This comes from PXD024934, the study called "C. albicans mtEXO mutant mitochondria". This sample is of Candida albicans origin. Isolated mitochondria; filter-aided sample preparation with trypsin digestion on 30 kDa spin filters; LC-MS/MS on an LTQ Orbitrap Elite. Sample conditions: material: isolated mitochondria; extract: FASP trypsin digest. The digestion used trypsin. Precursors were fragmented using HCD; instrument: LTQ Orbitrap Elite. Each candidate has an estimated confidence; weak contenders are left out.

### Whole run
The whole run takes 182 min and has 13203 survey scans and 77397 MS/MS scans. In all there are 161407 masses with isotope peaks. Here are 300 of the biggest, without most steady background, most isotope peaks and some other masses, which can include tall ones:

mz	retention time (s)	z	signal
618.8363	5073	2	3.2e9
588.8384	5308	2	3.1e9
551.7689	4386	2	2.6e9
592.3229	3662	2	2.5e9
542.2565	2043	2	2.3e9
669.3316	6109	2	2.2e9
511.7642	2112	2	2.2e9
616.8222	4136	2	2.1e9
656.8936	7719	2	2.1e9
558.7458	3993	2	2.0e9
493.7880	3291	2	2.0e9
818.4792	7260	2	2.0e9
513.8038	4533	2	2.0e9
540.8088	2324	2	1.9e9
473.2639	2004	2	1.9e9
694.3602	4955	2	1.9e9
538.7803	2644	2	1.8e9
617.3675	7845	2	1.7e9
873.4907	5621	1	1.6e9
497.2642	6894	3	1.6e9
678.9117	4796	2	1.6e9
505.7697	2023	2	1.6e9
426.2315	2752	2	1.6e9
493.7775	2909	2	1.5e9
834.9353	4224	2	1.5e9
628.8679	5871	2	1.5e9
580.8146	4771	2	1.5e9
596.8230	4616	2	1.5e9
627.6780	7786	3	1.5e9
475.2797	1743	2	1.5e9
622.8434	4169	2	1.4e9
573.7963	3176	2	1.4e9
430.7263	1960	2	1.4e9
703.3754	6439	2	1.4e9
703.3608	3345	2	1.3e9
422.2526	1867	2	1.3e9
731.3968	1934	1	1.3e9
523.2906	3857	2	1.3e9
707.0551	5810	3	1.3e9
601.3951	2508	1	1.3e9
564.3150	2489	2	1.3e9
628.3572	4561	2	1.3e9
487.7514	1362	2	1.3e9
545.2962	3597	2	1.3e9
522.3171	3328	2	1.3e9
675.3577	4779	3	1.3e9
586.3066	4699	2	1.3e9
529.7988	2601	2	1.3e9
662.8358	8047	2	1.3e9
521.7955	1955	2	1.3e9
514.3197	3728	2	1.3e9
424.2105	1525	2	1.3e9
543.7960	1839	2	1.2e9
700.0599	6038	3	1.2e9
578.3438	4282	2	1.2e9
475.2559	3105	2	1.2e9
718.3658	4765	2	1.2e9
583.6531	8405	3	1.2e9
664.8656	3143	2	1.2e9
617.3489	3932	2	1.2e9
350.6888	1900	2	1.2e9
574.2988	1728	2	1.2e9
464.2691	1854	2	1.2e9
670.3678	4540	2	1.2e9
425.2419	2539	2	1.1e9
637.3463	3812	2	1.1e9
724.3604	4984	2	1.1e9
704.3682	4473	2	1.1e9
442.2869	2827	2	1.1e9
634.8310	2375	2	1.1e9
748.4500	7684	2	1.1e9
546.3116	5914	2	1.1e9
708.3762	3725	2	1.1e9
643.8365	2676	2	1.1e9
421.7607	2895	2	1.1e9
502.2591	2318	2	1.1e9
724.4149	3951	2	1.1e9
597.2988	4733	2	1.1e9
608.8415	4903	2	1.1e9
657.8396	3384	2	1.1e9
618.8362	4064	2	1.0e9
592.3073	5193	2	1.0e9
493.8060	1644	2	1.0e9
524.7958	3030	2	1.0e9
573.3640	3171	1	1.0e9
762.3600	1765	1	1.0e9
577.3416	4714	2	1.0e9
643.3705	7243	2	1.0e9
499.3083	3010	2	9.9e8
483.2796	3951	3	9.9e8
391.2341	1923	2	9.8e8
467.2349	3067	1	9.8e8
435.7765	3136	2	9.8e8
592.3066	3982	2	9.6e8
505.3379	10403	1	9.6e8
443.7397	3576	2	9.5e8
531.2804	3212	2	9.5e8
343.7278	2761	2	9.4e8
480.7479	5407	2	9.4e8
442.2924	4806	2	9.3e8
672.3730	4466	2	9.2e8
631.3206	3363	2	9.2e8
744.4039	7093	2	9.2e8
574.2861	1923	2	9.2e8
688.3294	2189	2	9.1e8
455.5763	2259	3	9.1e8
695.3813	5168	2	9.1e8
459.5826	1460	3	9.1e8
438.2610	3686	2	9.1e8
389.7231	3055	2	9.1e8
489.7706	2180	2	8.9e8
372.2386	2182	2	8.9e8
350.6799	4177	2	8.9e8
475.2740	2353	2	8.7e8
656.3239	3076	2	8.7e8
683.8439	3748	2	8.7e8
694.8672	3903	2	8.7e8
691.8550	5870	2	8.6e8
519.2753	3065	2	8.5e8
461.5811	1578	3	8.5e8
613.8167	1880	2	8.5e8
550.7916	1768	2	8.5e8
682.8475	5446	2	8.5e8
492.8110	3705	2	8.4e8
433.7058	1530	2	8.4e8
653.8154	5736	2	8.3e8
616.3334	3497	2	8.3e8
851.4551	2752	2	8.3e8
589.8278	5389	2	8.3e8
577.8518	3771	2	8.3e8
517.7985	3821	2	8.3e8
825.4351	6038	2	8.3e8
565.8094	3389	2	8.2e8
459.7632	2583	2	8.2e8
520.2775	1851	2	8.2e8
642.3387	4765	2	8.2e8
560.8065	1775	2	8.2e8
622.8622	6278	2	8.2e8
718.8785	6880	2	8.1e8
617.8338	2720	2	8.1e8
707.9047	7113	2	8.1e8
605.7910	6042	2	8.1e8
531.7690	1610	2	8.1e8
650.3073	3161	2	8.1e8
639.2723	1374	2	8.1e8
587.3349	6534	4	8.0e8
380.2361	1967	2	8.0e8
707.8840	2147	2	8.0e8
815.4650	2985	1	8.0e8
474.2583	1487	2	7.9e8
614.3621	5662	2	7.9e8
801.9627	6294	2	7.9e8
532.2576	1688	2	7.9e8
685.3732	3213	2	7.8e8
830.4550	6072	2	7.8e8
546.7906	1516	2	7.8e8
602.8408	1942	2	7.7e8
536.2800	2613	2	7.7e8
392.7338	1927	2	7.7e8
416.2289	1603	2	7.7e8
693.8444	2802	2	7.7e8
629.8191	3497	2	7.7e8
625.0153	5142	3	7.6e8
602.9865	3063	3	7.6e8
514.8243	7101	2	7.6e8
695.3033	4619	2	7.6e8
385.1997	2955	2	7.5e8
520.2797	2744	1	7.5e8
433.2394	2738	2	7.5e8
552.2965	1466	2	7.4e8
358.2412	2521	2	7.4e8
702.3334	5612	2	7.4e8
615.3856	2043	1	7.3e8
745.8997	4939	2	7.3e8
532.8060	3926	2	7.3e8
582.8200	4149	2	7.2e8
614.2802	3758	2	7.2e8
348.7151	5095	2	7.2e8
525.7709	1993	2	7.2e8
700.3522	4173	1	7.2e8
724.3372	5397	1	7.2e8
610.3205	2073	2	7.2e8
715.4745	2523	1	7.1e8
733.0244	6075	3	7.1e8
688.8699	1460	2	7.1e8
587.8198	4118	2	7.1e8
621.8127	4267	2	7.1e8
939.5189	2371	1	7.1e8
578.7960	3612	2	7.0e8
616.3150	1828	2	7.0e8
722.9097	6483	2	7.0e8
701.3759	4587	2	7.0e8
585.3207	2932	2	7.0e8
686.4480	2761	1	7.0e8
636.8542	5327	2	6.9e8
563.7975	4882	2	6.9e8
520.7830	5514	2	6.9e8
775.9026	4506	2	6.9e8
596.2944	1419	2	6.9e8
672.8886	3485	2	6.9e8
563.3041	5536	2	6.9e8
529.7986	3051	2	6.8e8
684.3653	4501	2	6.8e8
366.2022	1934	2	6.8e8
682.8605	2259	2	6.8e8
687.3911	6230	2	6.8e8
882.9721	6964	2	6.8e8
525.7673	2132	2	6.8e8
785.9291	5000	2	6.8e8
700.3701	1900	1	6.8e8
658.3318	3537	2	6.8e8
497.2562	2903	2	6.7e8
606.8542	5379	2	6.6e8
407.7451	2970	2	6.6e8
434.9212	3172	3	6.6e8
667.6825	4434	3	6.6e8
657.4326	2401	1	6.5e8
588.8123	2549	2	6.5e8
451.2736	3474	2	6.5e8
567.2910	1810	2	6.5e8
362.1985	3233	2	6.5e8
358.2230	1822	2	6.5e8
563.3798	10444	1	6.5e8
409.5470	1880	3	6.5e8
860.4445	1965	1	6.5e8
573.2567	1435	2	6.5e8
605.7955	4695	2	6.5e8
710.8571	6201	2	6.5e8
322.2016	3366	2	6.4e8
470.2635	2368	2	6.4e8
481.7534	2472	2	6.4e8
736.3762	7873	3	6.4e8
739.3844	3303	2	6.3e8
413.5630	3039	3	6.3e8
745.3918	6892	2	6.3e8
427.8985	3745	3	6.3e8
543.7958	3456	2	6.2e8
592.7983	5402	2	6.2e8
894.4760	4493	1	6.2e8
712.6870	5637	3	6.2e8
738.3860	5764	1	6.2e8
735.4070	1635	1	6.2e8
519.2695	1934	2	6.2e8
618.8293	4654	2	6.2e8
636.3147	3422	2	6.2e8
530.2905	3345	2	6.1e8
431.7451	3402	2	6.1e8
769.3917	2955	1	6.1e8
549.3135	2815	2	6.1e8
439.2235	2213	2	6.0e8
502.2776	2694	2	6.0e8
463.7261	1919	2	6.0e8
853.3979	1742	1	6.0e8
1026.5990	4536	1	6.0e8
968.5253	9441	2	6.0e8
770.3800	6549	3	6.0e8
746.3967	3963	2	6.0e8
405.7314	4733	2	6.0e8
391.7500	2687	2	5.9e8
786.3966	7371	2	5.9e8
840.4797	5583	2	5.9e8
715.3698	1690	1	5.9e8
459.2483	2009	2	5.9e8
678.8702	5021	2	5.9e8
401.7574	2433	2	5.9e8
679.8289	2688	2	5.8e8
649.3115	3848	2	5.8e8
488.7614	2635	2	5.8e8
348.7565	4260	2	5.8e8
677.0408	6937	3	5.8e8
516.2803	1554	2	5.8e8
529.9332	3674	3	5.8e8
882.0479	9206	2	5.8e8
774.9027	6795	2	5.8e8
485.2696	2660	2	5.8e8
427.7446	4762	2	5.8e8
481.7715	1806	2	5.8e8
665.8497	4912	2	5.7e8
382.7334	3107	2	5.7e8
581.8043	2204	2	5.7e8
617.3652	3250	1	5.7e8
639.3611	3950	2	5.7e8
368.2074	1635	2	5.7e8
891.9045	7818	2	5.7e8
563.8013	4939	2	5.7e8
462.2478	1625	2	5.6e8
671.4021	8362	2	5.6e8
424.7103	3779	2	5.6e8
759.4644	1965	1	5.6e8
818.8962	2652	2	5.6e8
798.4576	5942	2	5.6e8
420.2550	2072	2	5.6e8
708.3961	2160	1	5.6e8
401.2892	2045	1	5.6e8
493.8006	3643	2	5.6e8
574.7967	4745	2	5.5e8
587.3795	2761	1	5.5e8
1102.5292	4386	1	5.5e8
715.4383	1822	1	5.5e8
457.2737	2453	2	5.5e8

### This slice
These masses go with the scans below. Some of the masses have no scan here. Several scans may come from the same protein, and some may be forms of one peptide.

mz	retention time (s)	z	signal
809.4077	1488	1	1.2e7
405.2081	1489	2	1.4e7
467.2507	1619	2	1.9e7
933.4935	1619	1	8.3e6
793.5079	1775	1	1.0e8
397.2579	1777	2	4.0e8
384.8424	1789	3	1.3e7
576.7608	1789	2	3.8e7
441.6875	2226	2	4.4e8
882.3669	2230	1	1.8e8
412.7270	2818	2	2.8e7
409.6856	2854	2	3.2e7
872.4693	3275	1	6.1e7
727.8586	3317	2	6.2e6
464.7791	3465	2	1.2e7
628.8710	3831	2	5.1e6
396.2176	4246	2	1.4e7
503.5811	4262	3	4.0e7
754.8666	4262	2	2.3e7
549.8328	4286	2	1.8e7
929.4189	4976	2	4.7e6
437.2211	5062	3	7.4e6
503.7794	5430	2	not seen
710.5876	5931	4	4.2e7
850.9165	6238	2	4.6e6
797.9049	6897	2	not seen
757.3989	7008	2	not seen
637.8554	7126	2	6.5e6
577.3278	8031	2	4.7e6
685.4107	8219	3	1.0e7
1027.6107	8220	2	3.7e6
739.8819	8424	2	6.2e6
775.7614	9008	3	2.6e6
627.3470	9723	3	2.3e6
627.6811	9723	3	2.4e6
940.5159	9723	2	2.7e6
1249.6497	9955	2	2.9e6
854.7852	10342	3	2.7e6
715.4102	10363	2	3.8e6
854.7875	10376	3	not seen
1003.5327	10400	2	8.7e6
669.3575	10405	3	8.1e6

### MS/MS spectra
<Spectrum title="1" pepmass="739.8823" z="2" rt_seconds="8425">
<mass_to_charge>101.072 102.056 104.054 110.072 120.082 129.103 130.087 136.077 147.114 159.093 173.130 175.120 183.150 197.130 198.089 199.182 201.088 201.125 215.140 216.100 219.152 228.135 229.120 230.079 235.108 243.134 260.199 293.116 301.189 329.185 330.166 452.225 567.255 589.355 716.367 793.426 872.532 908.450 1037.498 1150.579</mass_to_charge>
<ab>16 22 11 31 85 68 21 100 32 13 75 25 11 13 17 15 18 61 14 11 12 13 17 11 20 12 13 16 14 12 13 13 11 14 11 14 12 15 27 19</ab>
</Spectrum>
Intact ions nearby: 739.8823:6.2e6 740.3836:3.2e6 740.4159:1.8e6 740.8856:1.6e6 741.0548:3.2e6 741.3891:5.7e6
Candidates, best first:
  GTGLIEDLLDYNR (0.99)
Protein: Cytochrome b-c1 complex reductase subunit, mitochondrial (COR1, A0A1D8PP59)
Annotated peaks: 136.077 immonium Y, 1037.498 y_8, 175.120 y_1, 102.056 immonium E, 1150.579 y_9, 198.089 b_3-H2O, 908.450 y_7, 793.426 y_6, 301.189 a_4, 452.225 y_3, 329.185 b_4, 216.100 b_3, 567.255 y_4

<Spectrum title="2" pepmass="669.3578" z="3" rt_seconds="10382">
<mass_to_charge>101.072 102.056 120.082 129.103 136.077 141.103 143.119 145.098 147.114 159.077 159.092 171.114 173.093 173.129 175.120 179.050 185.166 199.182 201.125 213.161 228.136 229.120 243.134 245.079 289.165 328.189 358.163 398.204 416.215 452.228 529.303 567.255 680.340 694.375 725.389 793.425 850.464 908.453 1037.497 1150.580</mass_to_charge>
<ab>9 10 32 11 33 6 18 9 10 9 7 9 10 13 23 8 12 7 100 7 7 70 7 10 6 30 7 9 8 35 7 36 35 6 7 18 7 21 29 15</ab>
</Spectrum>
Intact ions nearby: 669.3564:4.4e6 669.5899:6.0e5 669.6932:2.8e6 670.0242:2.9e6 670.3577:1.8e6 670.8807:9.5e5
Against scan 1, this peptide measures about 527.30 Da heavier. Recurring here: that scan's y_1, y_3, y_4, y_6, y_7, y_8 and y_9.
Candidates, best first:
  DIVISGTGLIEDLLDYNR (0.99)
Protein: Cytochrome b-c1 complex reductase subunit, mitochondrial (COR1, A0A1D8PP59)
Annotated peaks: 201.125 a_2, 229.120 b_2, 567.255 y_4, 680.340 y_5, 452.228 y_3, 136.077 immonium Y, 328.189 b_3, 1037.497 y_8, 175.120 y_1, 908.453 y_7, 143.119 GL-CO internal, 793.425 y_6, 1150.580 y_9, 185.166 IV-CO internal, 102.056 immonium E, 245.079 ED internal, 171.114 GL internal, 159.077 GT internal, 243.134 IE internal, 725.389 b_8-H2O, 213.161 IV internal, 358.163 IED internal, 289.165 y_2

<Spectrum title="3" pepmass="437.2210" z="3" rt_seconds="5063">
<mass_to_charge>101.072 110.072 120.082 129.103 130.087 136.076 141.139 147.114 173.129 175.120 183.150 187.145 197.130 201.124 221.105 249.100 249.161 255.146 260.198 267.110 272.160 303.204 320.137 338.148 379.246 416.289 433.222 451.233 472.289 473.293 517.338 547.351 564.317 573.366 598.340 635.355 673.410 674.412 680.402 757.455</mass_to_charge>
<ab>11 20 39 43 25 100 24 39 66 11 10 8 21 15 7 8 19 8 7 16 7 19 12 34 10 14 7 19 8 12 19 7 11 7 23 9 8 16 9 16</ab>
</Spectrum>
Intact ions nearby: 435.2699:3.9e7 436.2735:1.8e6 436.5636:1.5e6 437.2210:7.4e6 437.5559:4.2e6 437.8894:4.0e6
Candidates, best first:
  TVDDFTHFSLK (0.55)
Protein: Cytochrome b-c1 complex reductase subunit, mitochondrial (COR1, A0A1D8PP59), if the peptide is right
Annotated peaks: 173.129 a_2, 129.103 y_1-H2O, 120.082 immonium F, 147.114 y_1, 130.087 y_1-NH3, 110.072 immonium H, 201.124 b_2, 260.198 y_2

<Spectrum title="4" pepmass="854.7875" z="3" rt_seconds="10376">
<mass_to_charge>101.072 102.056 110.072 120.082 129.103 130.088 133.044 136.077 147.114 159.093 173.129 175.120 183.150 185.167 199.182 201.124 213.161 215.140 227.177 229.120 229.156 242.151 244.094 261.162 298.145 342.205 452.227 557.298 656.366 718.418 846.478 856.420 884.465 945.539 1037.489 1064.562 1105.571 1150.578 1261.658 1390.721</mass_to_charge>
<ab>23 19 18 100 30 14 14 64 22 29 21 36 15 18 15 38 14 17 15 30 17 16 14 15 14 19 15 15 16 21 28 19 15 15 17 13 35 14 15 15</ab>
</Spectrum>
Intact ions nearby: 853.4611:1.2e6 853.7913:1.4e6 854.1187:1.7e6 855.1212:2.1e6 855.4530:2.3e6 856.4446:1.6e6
Relative to scan 2, the neutral mass is about 556.29 Da heavier. Shared peaks include that scan's y_1, y_3, y_8 and y_9. Moved by the same mass: scan 2's b_3 to 884.465 (b_7 here).
Candidates, best first:
  VWDRDIVISGTGLIEDLLDYNR (0.60)
Protein: Cytochrome b-c1 complex reductase subunit, mitochondrial (COR1, A0A1D8PP59), if the peptide is right
Annotated peaks: 136.077 immonium Y, 175.120 y_1, 159.093 immonium W, 102.056 immonium E, 342.205 DLL internal, 1037.489 y_8, 452.227 y_3, 884.465 b_7, 1150.578 y_9

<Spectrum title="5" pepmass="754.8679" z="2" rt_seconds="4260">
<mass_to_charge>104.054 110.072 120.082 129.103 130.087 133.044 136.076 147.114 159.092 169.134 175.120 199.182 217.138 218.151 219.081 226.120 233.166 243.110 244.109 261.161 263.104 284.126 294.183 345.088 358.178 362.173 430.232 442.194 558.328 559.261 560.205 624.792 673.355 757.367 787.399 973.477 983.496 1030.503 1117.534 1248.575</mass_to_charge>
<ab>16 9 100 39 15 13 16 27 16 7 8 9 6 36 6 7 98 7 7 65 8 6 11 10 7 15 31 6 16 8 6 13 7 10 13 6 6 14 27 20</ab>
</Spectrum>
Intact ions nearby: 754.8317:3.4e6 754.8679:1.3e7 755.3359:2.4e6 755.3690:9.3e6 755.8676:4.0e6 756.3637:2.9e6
Candidates, best first:
  FLMSGWNDKPDAK (0.99)
Protein: Mannan endo-1,6-alpha-mannosidase (CAALFM_C302140CA, A0A1D8PJF0)
Annotated peaks: 120.082 immonium F, 233.166 a_2, 261.161 b_2, 129.103 y_1-H2O, 218.151 y_2, 430.232 y_4, 147.114 y_1, 1117.534 y_10, 1248.575 y_11, 159.092 immonium W, 558.328 y_5, 104.054 immonium M, 130.087 y_1-NH3, 1030.503 y_9, 624.792 y_11++, 787.399 y_7, 244.109 GW internal, 673.355 y_6, 284.126 PDA internal, 219.081 MS internal, 973.477 y_8

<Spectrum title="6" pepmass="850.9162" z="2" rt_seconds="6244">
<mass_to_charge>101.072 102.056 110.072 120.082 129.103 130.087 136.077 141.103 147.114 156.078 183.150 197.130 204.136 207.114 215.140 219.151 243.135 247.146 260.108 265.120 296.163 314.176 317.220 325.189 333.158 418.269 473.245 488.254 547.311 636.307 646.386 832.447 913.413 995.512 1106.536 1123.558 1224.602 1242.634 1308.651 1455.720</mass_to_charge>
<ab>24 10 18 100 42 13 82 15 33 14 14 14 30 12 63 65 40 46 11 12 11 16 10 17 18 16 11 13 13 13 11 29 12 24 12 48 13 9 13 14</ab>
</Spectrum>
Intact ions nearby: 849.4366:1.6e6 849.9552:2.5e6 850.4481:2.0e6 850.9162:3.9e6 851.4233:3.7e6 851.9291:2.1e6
Candidates, best first:
  ELAYTPINYYYYK (0.99)
Protein: Prn1p (PRN1, A0A1D8PDN9)
Annotated peaks: 136.077 immonium Y, 215.140 a_2, 1123.558 y_8, 129.103 y_1-H2O, 243.135 b_2, 147.114 y_1, 325.189 PIN internal, 314.176 b_3, 1224.602 y_9, 488.254 PINY internal, 636.307 y_4, 130.087 y_1-NH3, 1106.536 y_8-NH3, 913.413 y_6, 296.163 b_3-H2O, 473.245 y_3, 102.056 a_1
Likely also present: FVFGQQYGEVETLGK (2+, m/z 851.43): 204.136 y_2, 247.146 b_2, 317.220 y_3, 418.269 y_4, 547.311 y_5, 646.386 y_6, 832.447 y_8, 995.512 y_9, 1308.651 y_12, 1455.720 y_13

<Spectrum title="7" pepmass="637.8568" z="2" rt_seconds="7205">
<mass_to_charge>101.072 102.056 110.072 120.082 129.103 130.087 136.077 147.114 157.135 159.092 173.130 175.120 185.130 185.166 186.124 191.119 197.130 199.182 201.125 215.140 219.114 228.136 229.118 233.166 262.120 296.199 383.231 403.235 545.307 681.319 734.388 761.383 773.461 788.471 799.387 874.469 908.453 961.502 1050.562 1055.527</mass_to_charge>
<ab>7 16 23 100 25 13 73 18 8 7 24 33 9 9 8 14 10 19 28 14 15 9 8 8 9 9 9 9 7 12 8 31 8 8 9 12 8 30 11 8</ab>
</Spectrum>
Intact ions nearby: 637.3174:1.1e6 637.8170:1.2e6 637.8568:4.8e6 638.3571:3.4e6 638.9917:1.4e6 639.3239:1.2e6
Candidates, best first:
  LSISISEAEVAR (0.99)
Protein: Cytochrome b-c1 complex reductase subunit, mitochondrial (COR1, A0A1D8PP59)
Annotated peaks: 175.120 y_1, 761.383 y_7, 961.502 y_9, 201.125 b_2, 173.130 a_2, 102.056 immonium E, 874.469 y_8, 296.199 b_3-H2O, 383.231 b_4-H2O, 545.307 y_5

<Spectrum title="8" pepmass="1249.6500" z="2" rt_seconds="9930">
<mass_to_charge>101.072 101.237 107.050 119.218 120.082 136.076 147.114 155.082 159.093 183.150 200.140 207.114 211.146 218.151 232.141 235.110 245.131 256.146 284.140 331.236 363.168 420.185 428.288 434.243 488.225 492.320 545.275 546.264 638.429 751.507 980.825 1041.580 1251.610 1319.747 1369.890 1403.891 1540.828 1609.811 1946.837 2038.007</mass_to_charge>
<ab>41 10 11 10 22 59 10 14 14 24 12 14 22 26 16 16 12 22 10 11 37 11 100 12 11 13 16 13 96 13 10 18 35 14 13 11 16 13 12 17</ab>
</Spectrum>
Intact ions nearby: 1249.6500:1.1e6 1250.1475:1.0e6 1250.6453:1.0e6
Candidates, best first: unidentified

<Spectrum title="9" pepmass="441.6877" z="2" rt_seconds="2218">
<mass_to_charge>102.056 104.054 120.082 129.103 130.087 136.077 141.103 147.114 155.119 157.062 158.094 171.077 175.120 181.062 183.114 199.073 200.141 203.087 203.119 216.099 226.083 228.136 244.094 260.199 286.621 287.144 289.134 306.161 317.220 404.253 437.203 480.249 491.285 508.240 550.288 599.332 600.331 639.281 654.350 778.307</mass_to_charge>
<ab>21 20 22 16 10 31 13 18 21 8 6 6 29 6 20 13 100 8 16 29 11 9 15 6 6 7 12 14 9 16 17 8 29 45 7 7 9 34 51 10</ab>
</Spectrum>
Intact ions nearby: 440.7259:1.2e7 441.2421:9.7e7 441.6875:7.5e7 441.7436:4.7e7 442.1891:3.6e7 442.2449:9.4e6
Candidates, best first:
  NEMAMMR (0.99)
Protein: Cytochrome b-c1 complex reductase subunit, mitochondrial (COR1, A0A1D8PP59)
Annotated peaks: 508.240 y_4, 639.281 y_5, 216.099 a_2, 175.120 y_1, 102.056 immonium E, 104.054 immonium M, 437.203 y_3, 244.094 b_2, 306.161 y_2, 289.134 y_2-NH3, 226.083 b_2-H2O, 158.094 y_1-NH3

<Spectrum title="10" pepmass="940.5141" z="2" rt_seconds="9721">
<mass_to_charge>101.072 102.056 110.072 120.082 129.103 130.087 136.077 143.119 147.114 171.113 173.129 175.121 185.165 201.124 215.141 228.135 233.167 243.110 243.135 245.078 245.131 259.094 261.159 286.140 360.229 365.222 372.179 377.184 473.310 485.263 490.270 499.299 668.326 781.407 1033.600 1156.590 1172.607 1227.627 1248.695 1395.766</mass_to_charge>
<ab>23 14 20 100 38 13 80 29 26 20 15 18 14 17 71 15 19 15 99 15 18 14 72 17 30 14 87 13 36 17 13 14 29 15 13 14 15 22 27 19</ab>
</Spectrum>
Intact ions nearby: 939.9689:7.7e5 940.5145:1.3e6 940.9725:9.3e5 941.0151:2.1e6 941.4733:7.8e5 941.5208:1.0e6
Candidates, best first:
  LEELFSQAINYVLVNK (0.99)
Protein: Nmd5p (NMD5, Q59SI4)
Annotated peaks: 120.082 immonium F, 243.135 b_2, 372.179 b_3, 136.077 immonium Y, 261.159 y_2, 215.141 a_2, 129.103 y_1-H2O, 473.310 y_4, 360.229 y_3, 1248.695 y_11, 147.114 y_1, 101.072 immonium Q, 1395.766 y_12, 485.263 b_4, 228.135 IN internal, 259.094 EE internal, 102.056 immonium E, 377.184 NYV internal, 1033.600 y_9, 490.270 INYV internal, 130.087 y_1-NH3

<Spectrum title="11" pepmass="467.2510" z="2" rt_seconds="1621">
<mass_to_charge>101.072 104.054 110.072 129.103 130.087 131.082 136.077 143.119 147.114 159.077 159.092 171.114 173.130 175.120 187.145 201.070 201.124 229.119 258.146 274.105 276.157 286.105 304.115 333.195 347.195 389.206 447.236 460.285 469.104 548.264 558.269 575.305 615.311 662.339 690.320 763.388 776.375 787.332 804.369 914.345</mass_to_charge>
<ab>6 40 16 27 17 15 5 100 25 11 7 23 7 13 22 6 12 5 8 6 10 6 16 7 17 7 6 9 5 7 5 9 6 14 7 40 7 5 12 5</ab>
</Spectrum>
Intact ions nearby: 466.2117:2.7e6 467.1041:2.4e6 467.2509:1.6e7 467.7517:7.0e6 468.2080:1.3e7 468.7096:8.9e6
Candidates, best first:
  AVTSDIAEK (0.99)
Protein: Cytochrome b-c1 complex reductase subunit, mitochondrial (COR1, A0A1D8PP59)
Annotated peaks: 143.119 a_2, 763.388 y_7, 129.103 y_1-H2O, 147.114 y_1, 171.114 b_2, 130.087 y_1-NH3, 347.195 y_3, 304.115 TSD internal, 662.339 y_6, 201.124 VT internal, 276.157 y_2, 575.305 y_5, 258.146 y_2-H2O, 173.130 VT-CO internal, 286.105 TSD-H2O internal, 229.119 DI internal

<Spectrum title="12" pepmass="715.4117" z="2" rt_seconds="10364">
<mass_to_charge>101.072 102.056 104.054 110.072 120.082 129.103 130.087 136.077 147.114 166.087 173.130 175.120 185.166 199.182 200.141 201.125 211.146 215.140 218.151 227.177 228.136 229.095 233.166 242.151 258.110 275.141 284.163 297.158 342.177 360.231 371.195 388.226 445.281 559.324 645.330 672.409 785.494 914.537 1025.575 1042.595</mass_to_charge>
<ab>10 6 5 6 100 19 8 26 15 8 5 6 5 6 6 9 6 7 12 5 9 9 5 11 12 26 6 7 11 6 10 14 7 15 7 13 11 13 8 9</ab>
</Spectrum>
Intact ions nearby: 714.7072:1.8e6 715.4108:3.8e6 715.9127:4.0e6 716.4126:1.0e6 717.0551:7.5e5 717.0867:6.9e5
Candidates, best first:
  QVLSNIVLPTMSK (0.30)
  ISETDARIRQLK (0.20)
Protein: Nmd5p (NMD5, Q59SI4), if the peptide is right
Annotated peaks, assuming the first: 129.103 y_1-H2O, 147.114 y_1, 388.226 y_7++, 101.072 a_1, 228.136 b_2, 130.087 y_1-NH3, 200.141 a_2, 104.054 immonium M

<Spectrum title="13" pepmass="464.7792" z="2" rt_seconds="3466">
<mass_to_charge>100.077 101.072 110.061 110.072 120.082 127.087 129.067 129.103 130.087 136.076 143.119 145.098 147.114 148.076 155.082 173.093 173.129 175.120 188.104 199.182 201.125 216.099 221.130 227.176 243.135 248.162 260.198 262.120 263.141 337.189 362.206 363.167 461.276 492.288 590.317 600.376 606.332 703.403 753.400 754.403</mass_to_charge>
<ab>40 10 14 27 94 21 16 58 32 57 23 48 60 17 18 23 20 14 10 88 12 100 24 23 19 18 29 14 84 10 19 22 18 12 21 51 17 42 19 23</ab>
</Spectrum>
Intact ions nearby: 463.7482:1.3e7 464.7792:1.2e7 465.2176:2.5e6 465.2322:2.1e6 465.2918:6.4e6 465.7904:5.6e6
Candidates, best first:
  TNIPGISVK (0.60)
  KPDLQSIK (0.05)
Protein: RRM domain-containing protein (CAALFM_C700250CA, A0A1D8PQJ1), if the peptide is right
Annotated peaks, assuming the first: 216.099 b_2, 147.114 y_1, 129.103 y_1-H2O, 600.376 y_6, 130.087 y_1-NH3, 188.104 a_2

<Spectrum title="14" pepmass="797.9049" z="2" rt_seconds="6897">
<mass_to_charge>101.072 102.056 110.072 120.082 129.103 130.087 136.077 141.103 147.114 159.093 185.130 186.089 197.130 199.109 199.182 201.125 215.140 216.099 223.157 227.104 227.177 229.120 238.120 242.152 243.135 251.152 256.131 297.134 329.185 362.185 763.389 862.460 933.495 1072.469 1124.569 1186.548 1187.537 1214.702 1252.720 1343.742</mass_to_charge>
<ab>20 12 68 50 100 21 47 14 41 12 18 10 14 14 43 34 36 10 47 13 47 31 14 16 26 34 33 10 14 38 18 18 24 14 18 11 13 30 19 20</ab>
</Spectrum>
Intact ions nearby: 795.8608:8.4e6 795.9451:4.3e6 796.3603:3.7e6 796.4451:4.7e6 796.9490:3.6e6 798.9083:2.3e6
Candidates, best first:
  ELANSFAVTSDIAEK (0.90)
Protein: Cytochrome b-c1 complex reductase subunit, mitochondrial (COR1, A0A1D8PP59)
Annotated peaks: 129.103 y_1-H2O, 120.082 immonium F, 147.114 y_1, 215.140 a_2, 243.135 b_2, 933.495 y_9, 130.087 y_1-NH3, 862.460 y_8, 763.389 y_7, 329.185 y_3-H2O, 102.056 a_1

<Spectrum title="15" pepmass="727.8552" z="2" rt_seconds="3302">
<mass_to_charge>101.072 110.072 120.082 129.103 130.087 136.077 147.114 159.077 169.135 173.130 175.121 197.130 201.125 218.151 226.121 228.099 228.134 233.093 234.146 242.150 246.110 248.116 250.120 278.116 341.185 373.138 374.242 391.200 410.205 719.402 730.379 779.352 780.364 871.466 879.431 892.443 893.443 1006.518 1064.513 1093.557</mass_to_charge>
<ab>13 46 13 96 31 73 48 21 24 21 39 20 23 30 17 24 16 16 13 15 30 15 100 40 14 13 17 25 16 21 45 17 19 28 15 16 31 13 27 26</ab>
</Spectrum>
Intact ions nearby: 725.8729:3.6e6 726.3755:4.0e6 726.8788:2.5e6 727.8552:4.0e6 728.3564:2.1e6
Candidates, best first:
  NYLNAC[Carbamidomethyl]TTAEVAK (0.99)
Protein: Mannan endo-1,6-alpha-mannosidase (CAALFM_C302140CA, A0A1D8PJF0)
Annotated peaks: 250.120 a_2, 129.103 y_1-H2O, 136.077 immonium Y, 147.114 y_1, 278.116 b_2, 130.087 y_1-NH3, 218.151 y_2, 1064.513 y_10, 391.200 b_3, 201.125 y_2-NH3, 719.402 y_7, 879.431 y_8

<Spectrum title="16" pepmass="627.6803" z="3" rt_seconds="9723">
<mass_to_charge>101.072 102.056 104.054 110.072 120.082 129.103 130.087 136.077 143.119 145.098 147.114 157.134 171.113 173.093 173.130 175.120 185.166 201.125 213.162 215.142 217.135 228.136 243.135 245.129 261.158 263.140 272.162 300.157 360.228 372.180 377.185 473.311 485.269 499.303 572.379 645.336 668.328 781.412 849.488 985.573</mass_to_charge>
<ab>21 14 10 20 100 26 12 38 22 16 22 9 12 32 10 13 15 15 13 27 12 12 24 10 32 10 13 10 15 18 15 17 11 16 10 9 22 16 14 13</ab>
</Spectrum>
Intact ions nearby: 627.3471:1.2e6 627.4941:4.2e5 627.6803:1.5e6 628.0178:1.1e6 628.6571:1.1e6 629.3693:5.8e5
Candidates, best first:
  LEELFSQAINYVLVNK at M+1 (0.98)
Protein: Nmd5p (NMD5, Q59SI4)
Annotated peaks: 120.082 immonium F, 136.077 immonium Y, 261.158 y_2, 215.142 a_2, 129.103 y_1-H2O, 243.135 b_2, 147.114 y_1, 101.072 immonium Q, 372.180 b_3, 473.311 y_4, 185.166 VL-CO internal, 377.185 NYV internal, 360.228 y_3, 102.056 immonium E, 849.488 y_7, 213.162 VL internal, 130.087 y_1-NH3, 228.136 IN internal, 485.269 b_4, 572.379 y_5, 263.140 YV internal

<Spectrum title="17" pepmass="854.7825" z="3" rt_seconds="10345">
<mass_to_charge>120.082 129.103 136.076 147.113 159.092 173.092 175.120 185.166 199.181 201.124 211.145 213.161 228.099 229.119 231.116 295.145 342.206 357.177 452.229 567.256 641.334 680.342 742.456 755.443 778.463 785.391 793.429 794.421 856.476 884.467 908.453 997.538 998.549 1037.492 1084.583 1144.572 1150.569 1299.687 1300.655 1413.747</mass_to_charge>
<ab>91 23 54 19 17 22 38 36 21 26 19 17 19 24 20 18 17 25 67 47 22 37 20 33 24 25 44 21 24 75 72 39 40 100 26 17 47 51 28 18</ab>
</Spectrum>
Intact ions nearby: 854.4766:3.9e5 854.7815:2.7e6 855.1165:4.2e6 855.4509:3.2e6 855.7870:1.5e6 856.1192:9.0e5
Compared with scan 2, the neutral mass is about 556.27 Da heavier. Recurring here: that scan's y_1, y_3, y_4, y_5, y_6, y_7, y_8 and y_9. Moved by the same mass: that scan's b_2 to 785.391 (b_6 here), b_3 to 884.467 (b_7 here).
Candidates, best first:
  VWDRDIVISGTGLIEDLLDYNR (0.99)
Protein: Cytochrome b-c1 complex reductase subunit, mitochondrial (COR1, A0A1D8PP59)
Annotated peaks: 1037.492 y_8, 884.467 b_7, 908.453 y_7, 452.229 y_3, 136.076 immonium Y, 1299.687 b_12, 567.256 y_4, 1150.569 y_9, 793.429 y_6, 998.549 b_18++, 997.538 b_8, 175.120 y_1, 680.342 y_5, 185.166 IV-CO internal, 201.124 IS internal, 1084.583 b_9, 785.391 b_6, 856.476 a_7, 229.119 DI internal, 641.334 b_12-H2O++, 159.092 immonium W, 213.161 IV internal, 342.206 DLL internal

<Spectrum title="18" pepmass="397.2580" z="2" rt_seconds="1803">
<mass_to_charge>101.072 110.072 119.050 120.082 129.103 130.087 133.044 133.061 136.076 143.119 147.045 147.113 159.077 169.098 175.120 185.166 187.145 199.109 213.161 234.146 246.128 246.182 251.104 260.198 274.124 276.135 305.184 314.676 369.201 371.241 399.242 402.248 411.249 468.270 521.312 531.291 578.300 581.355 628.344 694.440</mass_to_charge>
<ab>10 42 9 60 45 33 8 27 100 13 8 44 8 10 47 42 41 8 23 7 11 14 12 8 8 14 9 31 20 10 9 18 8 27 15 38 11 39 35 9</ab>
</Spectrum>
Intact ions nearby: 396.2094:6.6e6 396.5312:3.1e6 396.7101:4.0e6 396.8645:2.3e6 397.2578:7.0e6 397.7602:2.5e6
Candidates, best first:
  VLLVGHR (0.99)
Protein: Cytochrome b-c1 complex reductase subunit, mitochondrial (COR1, A0A1D8PP59)
Annotated peaks: 175.120 y_1, 185.166 a_2, 110.072 immonium H, 581.355 y_5, 468.270 y_4, 213.161 b_2, 369.201 y_3, 694.440 y_6

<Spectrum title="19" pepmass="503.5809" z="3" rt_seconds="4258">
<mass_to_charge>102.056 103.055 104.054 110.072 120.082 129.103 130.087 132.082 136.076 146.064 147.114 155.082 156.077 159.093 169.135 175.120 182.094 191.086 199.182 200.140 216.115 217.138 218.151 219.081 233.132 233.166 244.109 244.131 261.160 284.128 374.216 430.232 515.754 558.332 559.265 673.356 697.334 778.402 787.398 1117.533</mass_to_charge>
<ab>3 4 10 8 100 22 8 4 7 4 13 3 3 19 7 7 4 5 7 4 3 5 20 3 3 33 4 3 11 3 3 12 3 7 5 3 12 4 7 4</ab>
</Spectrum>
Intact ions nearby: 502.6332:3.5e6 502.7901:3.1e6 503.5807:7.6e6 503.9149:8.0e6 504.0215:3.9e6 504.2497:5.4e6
Same neutral mass as scan 5, at another charge and at about the same time. Recurring here: scan 5's b_2, y_1, y_2, y_4, y_5, y_6, y_7 and y_10.
Candidates, best first:
  FLMSGWNDKPDAK (0.99)
Protein: Mannan endo-1,6-alpha-mannosidase (CAALFM_C302140CA, A0A1D8PJF0)
Annotated peaks: 120.082 immonium F, 233.166 a_2, 129.103 y_1-H2O, 218.151 y_2, 159.093 immonium W, 147.114 y_1, 430.232 y_4, 261.160 b_2, 104.054 immonium M, 130.087 y_1-NH3, 558.332 y_5, 787.398 y_7, 191.086 MS-CO internal, 559.265 y_10++, 1117.533 y_10, 244.109 GW internal, 200.140 y_2-H2O, 216.115 GW-CO internal, 673.356 y_6, 515.754 y_9++, 284.128 PDA internal, 244.131 DK internal, 219.081 MS internal

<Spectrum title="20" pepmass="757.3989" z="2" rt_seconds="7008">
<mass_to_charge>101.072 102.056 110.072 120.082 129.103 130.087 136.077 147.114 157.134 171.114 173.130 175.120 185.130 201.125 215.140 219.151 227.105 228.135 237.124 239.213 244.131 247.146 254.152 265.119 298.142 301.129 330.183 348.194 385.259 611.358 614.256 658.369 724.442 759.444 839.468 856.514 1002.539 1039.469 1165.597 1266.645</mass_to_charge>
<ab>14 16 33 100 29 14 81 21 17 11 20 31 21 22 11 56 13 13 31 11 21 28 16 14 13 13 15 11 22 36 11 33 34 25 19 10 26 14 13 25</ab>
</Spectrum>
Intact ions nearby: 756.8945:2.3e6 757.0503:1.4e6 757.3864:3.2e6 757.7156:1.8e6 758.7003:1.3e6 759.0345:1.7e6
Candidates, best first:
  FVTYYDLPEPLR at M+1 (0.99)
Protein: Nmd5p (NMD5, Q59SI4)
Annotated peaks: 120.082 immonium F, 136.077 immonium Y, 219.151 a_2, 611.358 y_5, 724.442 y_6, 175.120 y_1, 237.124 TY-CO internal, 247.146 b_2, 1002.539 y_8, 1266.645 y_10, 201.125 VT internal, 385.259 y_3, 173.130 VT-CO internal, 839.468 y_7, 102.056 immonium E, 330.183 b_3-H2O, 265.119 TY internal, 227.105 PE internal, 1165.597 y_9, 348.194 b_3

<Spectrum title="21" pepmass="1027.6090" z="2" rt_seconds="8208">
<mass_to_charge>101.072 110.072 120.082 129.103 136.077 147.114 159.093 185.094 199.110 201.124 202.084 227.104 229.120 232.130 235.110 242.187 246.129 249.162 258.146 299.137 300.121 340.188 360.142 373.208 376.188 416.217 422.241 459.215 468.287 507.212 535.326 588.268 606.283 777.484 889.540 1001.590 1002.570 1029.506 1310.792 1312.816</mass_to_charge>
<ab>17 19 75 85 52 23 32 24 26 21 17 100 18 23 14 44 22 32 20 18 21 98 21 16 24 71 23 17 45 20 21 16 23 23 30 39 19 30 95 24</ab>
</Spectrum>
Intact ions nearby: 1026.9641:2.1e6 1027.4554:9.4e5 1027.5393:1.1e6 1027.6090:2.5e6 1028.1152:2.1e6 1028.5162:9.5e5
Candidates, best first:
  IYPELKPLVGPAIQIFQK (0.90)
Protein: Mannan endo-1,6-alpha-mannosidase (CAALFM_C302140CA, A0A1D8PJF0)
Annotated peaks: 340.188 PEL internal, 1310.792 y_12, 129.103 y_1-H2O, 120.082 immonium F, 136.077 immonium Y, 468.287 PELK internal, 1001.590 y_9, 249.162 a_2, 889.540 y_16++, 422.241 y_3, 147.114 y_1, 535.326 y_4, 258.146 y_2-NH3, 101.072 immonium Q

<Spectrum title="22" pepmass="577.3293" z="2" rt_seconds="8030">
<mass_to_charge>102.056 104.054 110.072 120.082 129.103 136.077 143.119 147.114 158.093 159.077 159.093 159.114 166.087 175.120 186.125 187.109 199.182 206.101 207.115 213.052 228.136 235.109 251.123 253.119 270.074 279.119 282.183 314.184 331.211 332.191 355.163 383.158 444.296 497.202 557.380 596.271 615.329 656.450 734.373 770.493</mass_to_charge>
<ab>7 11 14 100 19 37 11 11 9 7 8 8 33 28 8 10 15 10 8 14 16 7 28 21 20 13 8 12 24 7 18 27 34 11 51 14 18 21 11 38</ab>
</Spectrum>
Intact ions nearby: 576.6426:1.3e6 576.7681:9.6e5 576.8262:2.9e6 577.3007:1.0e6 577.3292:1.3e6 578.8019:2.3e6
Candidates, best first: no reliable match

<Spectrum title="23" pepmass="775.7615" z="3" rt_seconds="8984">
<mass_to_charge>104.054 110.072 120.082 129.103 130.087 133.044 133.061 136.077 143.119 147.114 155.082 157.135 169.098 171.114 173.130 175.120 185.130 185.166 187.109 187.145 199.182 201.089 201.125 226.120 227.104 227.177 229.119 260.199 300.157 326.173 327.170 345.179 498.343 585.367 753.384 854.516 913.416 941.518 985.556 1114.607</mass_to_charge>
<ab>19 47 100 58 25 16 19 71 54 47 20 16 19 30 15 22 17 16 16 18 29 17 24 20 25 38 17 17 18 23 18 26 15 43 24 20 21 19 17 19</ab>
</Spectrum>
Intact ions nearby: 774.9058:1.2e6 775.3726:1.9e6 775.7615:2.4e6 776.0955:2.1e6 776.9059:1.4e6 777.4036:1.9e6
Candidates, best first: not identified

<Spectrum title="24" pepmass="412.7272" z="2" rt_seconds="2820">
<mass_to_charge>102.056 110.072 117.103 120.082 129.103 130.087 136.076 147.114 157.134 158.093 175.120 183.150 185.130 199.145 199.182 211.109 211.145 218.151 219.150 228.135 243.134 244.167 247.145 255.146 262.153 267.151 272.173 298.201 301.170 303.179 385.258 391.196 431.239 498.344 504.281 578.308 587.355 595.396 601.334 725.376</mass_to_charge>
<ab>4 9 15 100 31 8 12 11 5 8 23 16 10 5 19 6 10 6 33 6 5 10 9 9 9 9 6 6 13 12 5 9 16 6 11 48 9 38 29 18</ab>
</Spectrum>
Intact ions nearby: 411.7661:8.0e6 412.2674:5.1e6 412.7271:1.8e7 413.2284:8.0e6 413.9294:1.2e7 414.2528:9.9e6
Candidates, best first:
  VFFQGAR (0.99)
Protein: Mannan endo-1,6-alpha-mannosidase (CAALFM_C302140CA, A0A1D8PJF0)
Annotated peaks: 120.082 immonium F, 578.308 y_5, 219.150 a_2, 175.120 y_1, 725.376 y_6, 431.239 y_4, 303.179 y_3, 247.145 b_2, 158.093 y_1-NH3

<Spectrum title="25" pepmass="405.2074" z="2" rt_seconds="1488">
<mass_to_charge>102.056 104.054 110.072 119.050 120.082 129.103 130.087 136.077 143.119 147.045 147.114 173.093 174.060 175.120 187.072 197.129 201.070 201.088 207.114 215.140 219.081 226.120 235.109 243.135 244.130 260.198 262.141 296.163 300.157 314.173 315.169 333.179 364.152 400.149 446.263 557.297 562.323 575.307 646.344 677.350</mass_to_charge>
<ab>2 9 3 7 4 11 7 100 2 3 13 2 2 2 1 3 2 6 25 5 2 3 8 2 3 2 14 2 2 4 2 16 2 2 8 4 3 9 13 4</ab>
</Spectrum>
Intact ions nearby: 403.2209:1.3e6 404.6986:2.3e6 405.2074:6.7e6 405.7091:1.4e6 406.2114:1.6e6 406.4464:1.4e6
Candidates, best first:
  YAEIADK (0.99)
Protein: Cytochrome b-c1 complex reductase subunit, mitochondrial (COR1, A0A1D8PP59)
Annotated peaks: 136.077 immonium Y, 207.114 a_2, 333.179 y_3, 262.141 y_2, 147.114 y_1, 646.344 y_6, 129.103 y_1-H2O, 575.307 y_5, 446.263 y_4, 235.109 b_2, 130.087 y_1-NH3, 201.088 AE internal, 215.140 EI-CO internal, 557.297 y_5-H2O, 314.173 AEI internal, 244.130 y_2-H2O, 300.157 IAD internal, 102.056 immonium E, 243.135 EI internal, 173.093 AE-CO internal, 364.152 b_3, 296.163 AEI-H2O internal, 315.169 y_3-H2O, 187.072 AD internal

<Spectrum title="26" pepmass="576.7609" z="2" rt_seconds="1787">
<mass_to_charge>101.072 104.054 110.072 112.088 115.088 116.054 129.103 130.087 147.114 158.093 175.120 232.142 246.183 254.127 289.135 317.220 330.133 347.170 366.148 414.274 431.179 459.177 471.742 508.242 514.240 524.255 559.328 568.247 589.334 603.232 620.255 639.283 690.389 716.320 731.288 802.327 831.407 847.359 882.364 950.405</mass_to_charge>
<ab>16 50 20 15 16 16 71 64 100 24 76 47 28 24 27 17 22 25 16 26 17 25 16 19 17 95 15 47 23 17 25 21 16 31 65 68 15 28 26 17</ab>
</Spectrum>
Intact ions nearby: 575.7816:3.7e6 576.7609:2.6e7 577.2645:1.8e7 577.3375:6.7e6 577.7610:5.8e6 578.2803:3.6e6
Against scan 9, this peptide measures about 270.15 Da heavier. Recurring here: scan 9's y_1, y_4 and y_5. Shifted by that mass: scan 9's b_2 to 514.240 (b_4 here).
Candidates, best first:
  NRNEMAMMR (0.99)
Protein: Cytochrome b-c1 complex reductase subunit, mitochondrial (COR1, A0A1D8PP59)
Annotated peaks: 175.120 y_1, 104.054 immonium M, 568.247 parent-NH3++, 716.320 b_6, 847.359 b_7, 289.135 y_2-NH3, 882.364 y_7, 254.127 b_2-NH3, 158.093 y_1-NH3, 639.283 y_5, 508.242 y_4, 514.240 b_4, 112.088 immonium R-NH3

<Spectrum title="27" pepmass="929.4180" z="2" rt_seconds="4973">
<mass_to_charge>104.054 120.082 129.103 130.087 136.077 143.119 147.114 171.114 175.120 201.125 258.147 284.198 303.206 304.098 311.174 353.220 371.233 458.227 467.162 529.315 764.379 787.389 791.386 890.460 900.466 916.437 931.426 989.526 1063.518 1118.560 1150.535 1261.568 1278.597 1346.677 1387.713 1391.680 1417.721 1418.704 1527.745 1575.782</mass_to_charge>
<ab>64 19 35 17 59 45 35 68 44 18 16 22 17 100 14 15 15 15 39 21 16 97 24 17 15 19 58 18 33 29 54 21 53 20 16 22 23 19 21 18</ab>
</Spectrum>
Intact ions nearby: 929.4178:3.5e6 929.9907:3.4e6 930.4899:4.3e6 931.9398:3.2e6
Candidates, best first:
  DGMYIQSFEPHNTYR (0.99)
Protein: Mannan endo-1,6-alpha-mannosidase (CAALFM_C302140CA, A0A1D8PJF0)
Annotated peaks: 304.098 b_3, 787.389 y_6, 104.054 immonium M, 136.077 immonium Y, 1150.535 y_9, 1278.597 y_10, 175.120 y_1, 467.162 b_4, 1391.680 y_11, 1261.568 y_10-NH3, 916.437 y_7, 120.082 immonium F
Likely also present: AVLSAADIEVEEEKVEK (2+, m/z 929.99): 147.114 y_1, 171.114 b_2, 284.198 b_3, 371.233 b_4, 989.526 y_8, 1118.560 y_9, 1346.677 y_11, 1417.721 y_12, 1575.782 y_14

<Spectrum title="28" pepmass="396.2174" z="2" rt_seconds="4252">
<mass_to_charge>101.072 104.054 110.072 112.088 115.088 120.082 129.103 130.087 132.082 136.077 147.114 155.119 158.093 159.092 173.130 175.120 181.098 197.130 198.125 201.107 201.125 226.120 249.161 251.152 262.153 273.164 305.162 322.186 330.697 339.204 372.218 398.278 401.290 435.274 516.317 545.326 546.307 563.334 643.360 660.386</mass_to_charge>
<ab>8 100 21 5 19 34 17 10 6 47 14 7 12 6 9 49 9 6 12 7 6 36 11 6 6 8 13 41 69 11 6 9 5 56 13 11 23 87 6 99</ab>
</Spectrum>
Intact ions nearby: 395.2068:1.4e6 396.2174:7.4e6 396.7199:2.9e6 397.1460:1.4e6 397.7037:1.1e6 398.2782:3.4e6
Candidates, best first: unknown

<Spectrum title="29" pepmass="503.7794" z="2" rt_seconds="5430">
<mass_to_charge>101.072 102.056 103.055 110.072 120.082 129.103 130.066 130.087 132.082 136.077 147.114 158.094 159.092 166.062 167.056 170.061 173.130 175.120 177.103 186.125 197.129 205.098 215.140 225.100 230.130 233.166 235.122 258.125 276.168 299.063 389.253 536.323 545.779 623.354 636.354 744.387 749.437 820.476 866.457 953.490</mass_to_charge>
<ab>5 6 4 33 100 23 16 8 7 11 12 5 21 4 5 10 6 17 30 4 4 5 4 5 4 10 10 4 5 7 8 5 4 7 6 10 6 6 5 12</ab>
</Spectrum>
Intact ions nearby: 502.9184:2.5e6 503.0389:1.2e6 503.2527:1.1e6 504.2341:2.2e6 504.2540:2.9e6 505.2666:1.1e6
Candidates, best first:
  WAIANIYR (0.99)
Protein: Nmd5p (NMD5, Q59SI4)
Annotated peaks: 159.092 immonium W, 175.120 y_1, 136.077 immonium Y, 749.437 y_6, 636.354 y_5, 820.476 y_7, 158.094 y_1-NH3, 230.130 a_2, 258.125 b_2

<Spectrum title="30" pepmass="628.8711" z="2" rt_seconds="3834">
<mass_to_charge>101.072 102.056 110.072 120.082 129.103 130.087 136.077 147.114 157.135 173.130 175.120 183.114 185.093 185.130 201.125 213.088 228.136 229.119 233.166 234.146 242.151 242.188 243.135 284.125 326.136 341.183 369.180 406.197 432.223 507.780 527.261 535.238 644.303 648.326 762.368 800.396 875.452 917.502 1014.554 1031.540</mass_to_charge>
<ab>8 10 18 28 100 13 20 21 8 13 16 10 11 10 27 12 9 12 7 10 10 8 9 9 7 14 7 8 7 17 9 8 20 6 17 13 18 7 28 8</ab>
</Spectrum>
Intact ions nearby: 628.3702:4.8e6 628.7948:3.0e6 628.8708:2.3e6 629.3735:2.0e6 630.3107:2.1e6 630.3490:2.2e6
Candidates, best first:
  KLPDAIQTLEK at M+1 (0.75)
Protein: Nmd5p (NMD5, Q59SI4), if the peptide is right
Annotated peaks: 129.103 y_1-H2O, 1014.554 y_9, 147.114 y_1, 507.780 y_9++, 130.087 y_1-NH3, 102.056 immonium E, 242.188 b_2, 101.072 immonium Q, 917.502 y_8

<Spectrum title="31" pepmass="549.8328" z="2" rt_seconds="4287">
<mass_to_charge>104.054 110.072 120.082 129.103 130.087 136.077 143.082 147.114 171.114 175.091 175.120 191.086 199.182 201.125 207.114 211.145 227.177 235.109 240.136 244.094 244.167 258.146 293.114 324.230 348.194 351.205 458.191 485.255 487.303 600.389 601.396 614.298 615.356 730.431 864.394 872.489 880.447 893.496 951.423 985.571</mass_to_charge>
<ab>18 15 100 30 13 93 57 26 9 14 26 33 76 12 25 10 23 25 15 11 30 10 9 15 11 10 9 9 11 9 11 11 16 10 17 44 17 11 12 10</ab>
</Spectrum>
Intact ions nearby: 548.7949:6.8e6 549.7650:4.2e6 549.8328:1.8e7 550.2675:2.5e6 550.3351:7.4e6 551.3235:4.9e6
Candidates, best first:
  ILGSISGNLPK (0.99)
Protein: Nmd5p (NMD5, Q59SI4)
Annotated peaks: 199.182 a_2, 872.489 y_9, 129.103 y_1-H2O, 244.167 y_2, 147.114 y_1, 227.177 b_2, 615.356 y_6, 240.136 LGS-H2O internal, 130.087 y_1-NH3, 258.146 LGS internal, 985.571 y_10
Likely also present: FSSYEFYR (2+, m/z 549.75): 175.120 y_1, 235.109 b_2, 485.255 y_3, 614.298 y_4, 864.394 y_6, 951.423 y_7

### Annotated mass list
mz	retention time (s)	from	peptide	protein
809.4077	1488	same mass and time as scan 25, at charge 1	YAEIADK	COR1
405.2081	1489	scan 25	YAEIADK	COR1
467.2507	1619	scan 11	AVTSDIAEK	COR1
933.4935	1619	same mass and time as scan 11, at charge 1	AVTSDIAEK	COR1
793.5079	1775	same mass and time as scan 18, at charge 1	VLLVGHR	COR1
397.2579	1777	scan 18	VLLVGHR	COR1
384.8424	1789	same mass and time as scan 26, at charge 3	NRNEMAMMR	COR1
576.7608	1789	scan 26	NRNEMAMMR	COR1
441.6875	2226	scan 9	NEMAMMR	COR1
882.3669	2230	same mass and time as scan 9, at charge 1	NEMAMMR	COR1
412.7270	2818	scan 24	VFFQGAR	Mannan endo-1,6-alpha-mannosidase (A0A1D8PJF0)
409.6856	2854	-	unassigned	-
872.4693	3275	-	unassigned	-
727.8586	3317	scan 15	NYLNAC[Carbamidomethyl]TTAEVAK	Mannan endo-1,6-alpha-mannosidase (A0A1D8PJF0)
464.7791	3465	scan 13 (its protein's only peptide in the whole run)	TNIPGISVK (uncertain)	RRM domain-containing protein (A0A1D8PQJ1), if the peptide is right (rests on one peptide)
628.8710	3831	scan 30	KLPDAIQTLEK at M+1 (uncertain)	NMD5, if the peptide is right
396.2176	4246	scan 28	unassigned	-
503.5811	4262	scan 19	FLMSGWNDKPDAK	Mannan endo-1,6-alpha-mannosidase (A0A1D8PJF0)
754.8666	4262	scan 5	FLMSGWNDKPDAK	Mannan endo-1,6-alpha-mannosidase (A0A1D8PJF0)
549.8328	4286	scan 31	ILGSISGNLPK	NMD5
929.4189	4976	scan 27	DGMYIQSFEPHNTYR	Mannan endo-1,6-alpha-mannosidase (A0A1D8PJF0)
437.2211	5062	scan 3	TVDDFTHFSLK (uncertain)	COR1, if the peptide is right
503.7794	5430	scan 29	WAIANIYR	NMD5
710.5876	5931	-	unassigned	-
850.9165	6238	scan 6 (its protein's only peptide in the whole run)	ELAYTPINYYYYK	PRN1 (rests on one peptide)
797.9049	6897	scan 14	ELANSFAVTSDIAEK	COR1
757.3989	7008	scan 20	FVTYYDLPEPLR at M+1	NMD5
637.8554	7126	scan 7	LSISISEAEVAR	COR1
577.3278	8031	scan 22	unassigned	-
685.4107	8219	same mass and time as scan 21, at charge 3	IYPELKPLVGPAIQIFQK	Mannan endo-1,6-alpha-mannosidase (A0A1D8PJF0)
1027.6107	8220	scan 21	IYPELKPLVGPAIQIFQK	Mannan endo-1,6-alpha-mannosidase (A0A1D8PJF0)
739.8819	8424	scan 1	GTGLIEDLLDYNR	COR1
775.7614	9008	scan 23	unassigned	-
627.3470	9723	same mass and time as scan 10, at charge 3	LEELFSQAINYVLVNK	NMD5
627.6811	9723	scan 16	LEELFSQAINYVLVNK at M+1	NMD5
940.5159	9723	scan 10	LEELFSQAINYVLVNK	NMD5
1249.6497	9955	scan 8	unassigned	-
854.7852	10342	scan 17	VWDRDIVISGTGLIEDLLDYNR	COR1
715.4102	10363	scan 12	QVLSNIVLPTMSK (only a guess)	NMD5, if the peptide is right
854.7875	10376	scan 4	VWDRDIVISGTGLIEDLLDYNR (uncertain)	COR1, if the peptide is right
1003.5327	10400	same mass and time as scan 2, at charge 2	DIVISGTGLIEDLLDYNR	COR1
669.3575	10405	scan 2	DIVISGTGLIEDLLDYNR	COR1

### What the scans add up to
- Scans 1, 2, 7, 9, 11, 14, 17, 18, 25 and 26: 10 peptides of Cytochrome b-c1 complex reductase subunit, mitochondrial (COR1, A0A1D8PP59). These scans cover residues 315-321, 338-349, 361-382 and 408-438 of its 439 residues. Scans 3 and 4 may belong here too.
- Scans 5, 15, 19, 21, 24 and 27: 5 peptides of Mannan endo-1,6-alpha-mannosidase (CAALFM_C302140CA, A0A1D8PJF0). These scans cover residues 65-82, 137-149, 161-173, 334-348 and 391-397 of its 405 residues.
- Scans 10, 16, 20, 29 and 31: 4 peptides of Nmd5p (NMD5, Q59SI4). These scans cover residues 207-218, 263-270, 446-456 and 651-666 of its 1017 residues. Scans 12 and 30 may belong here too.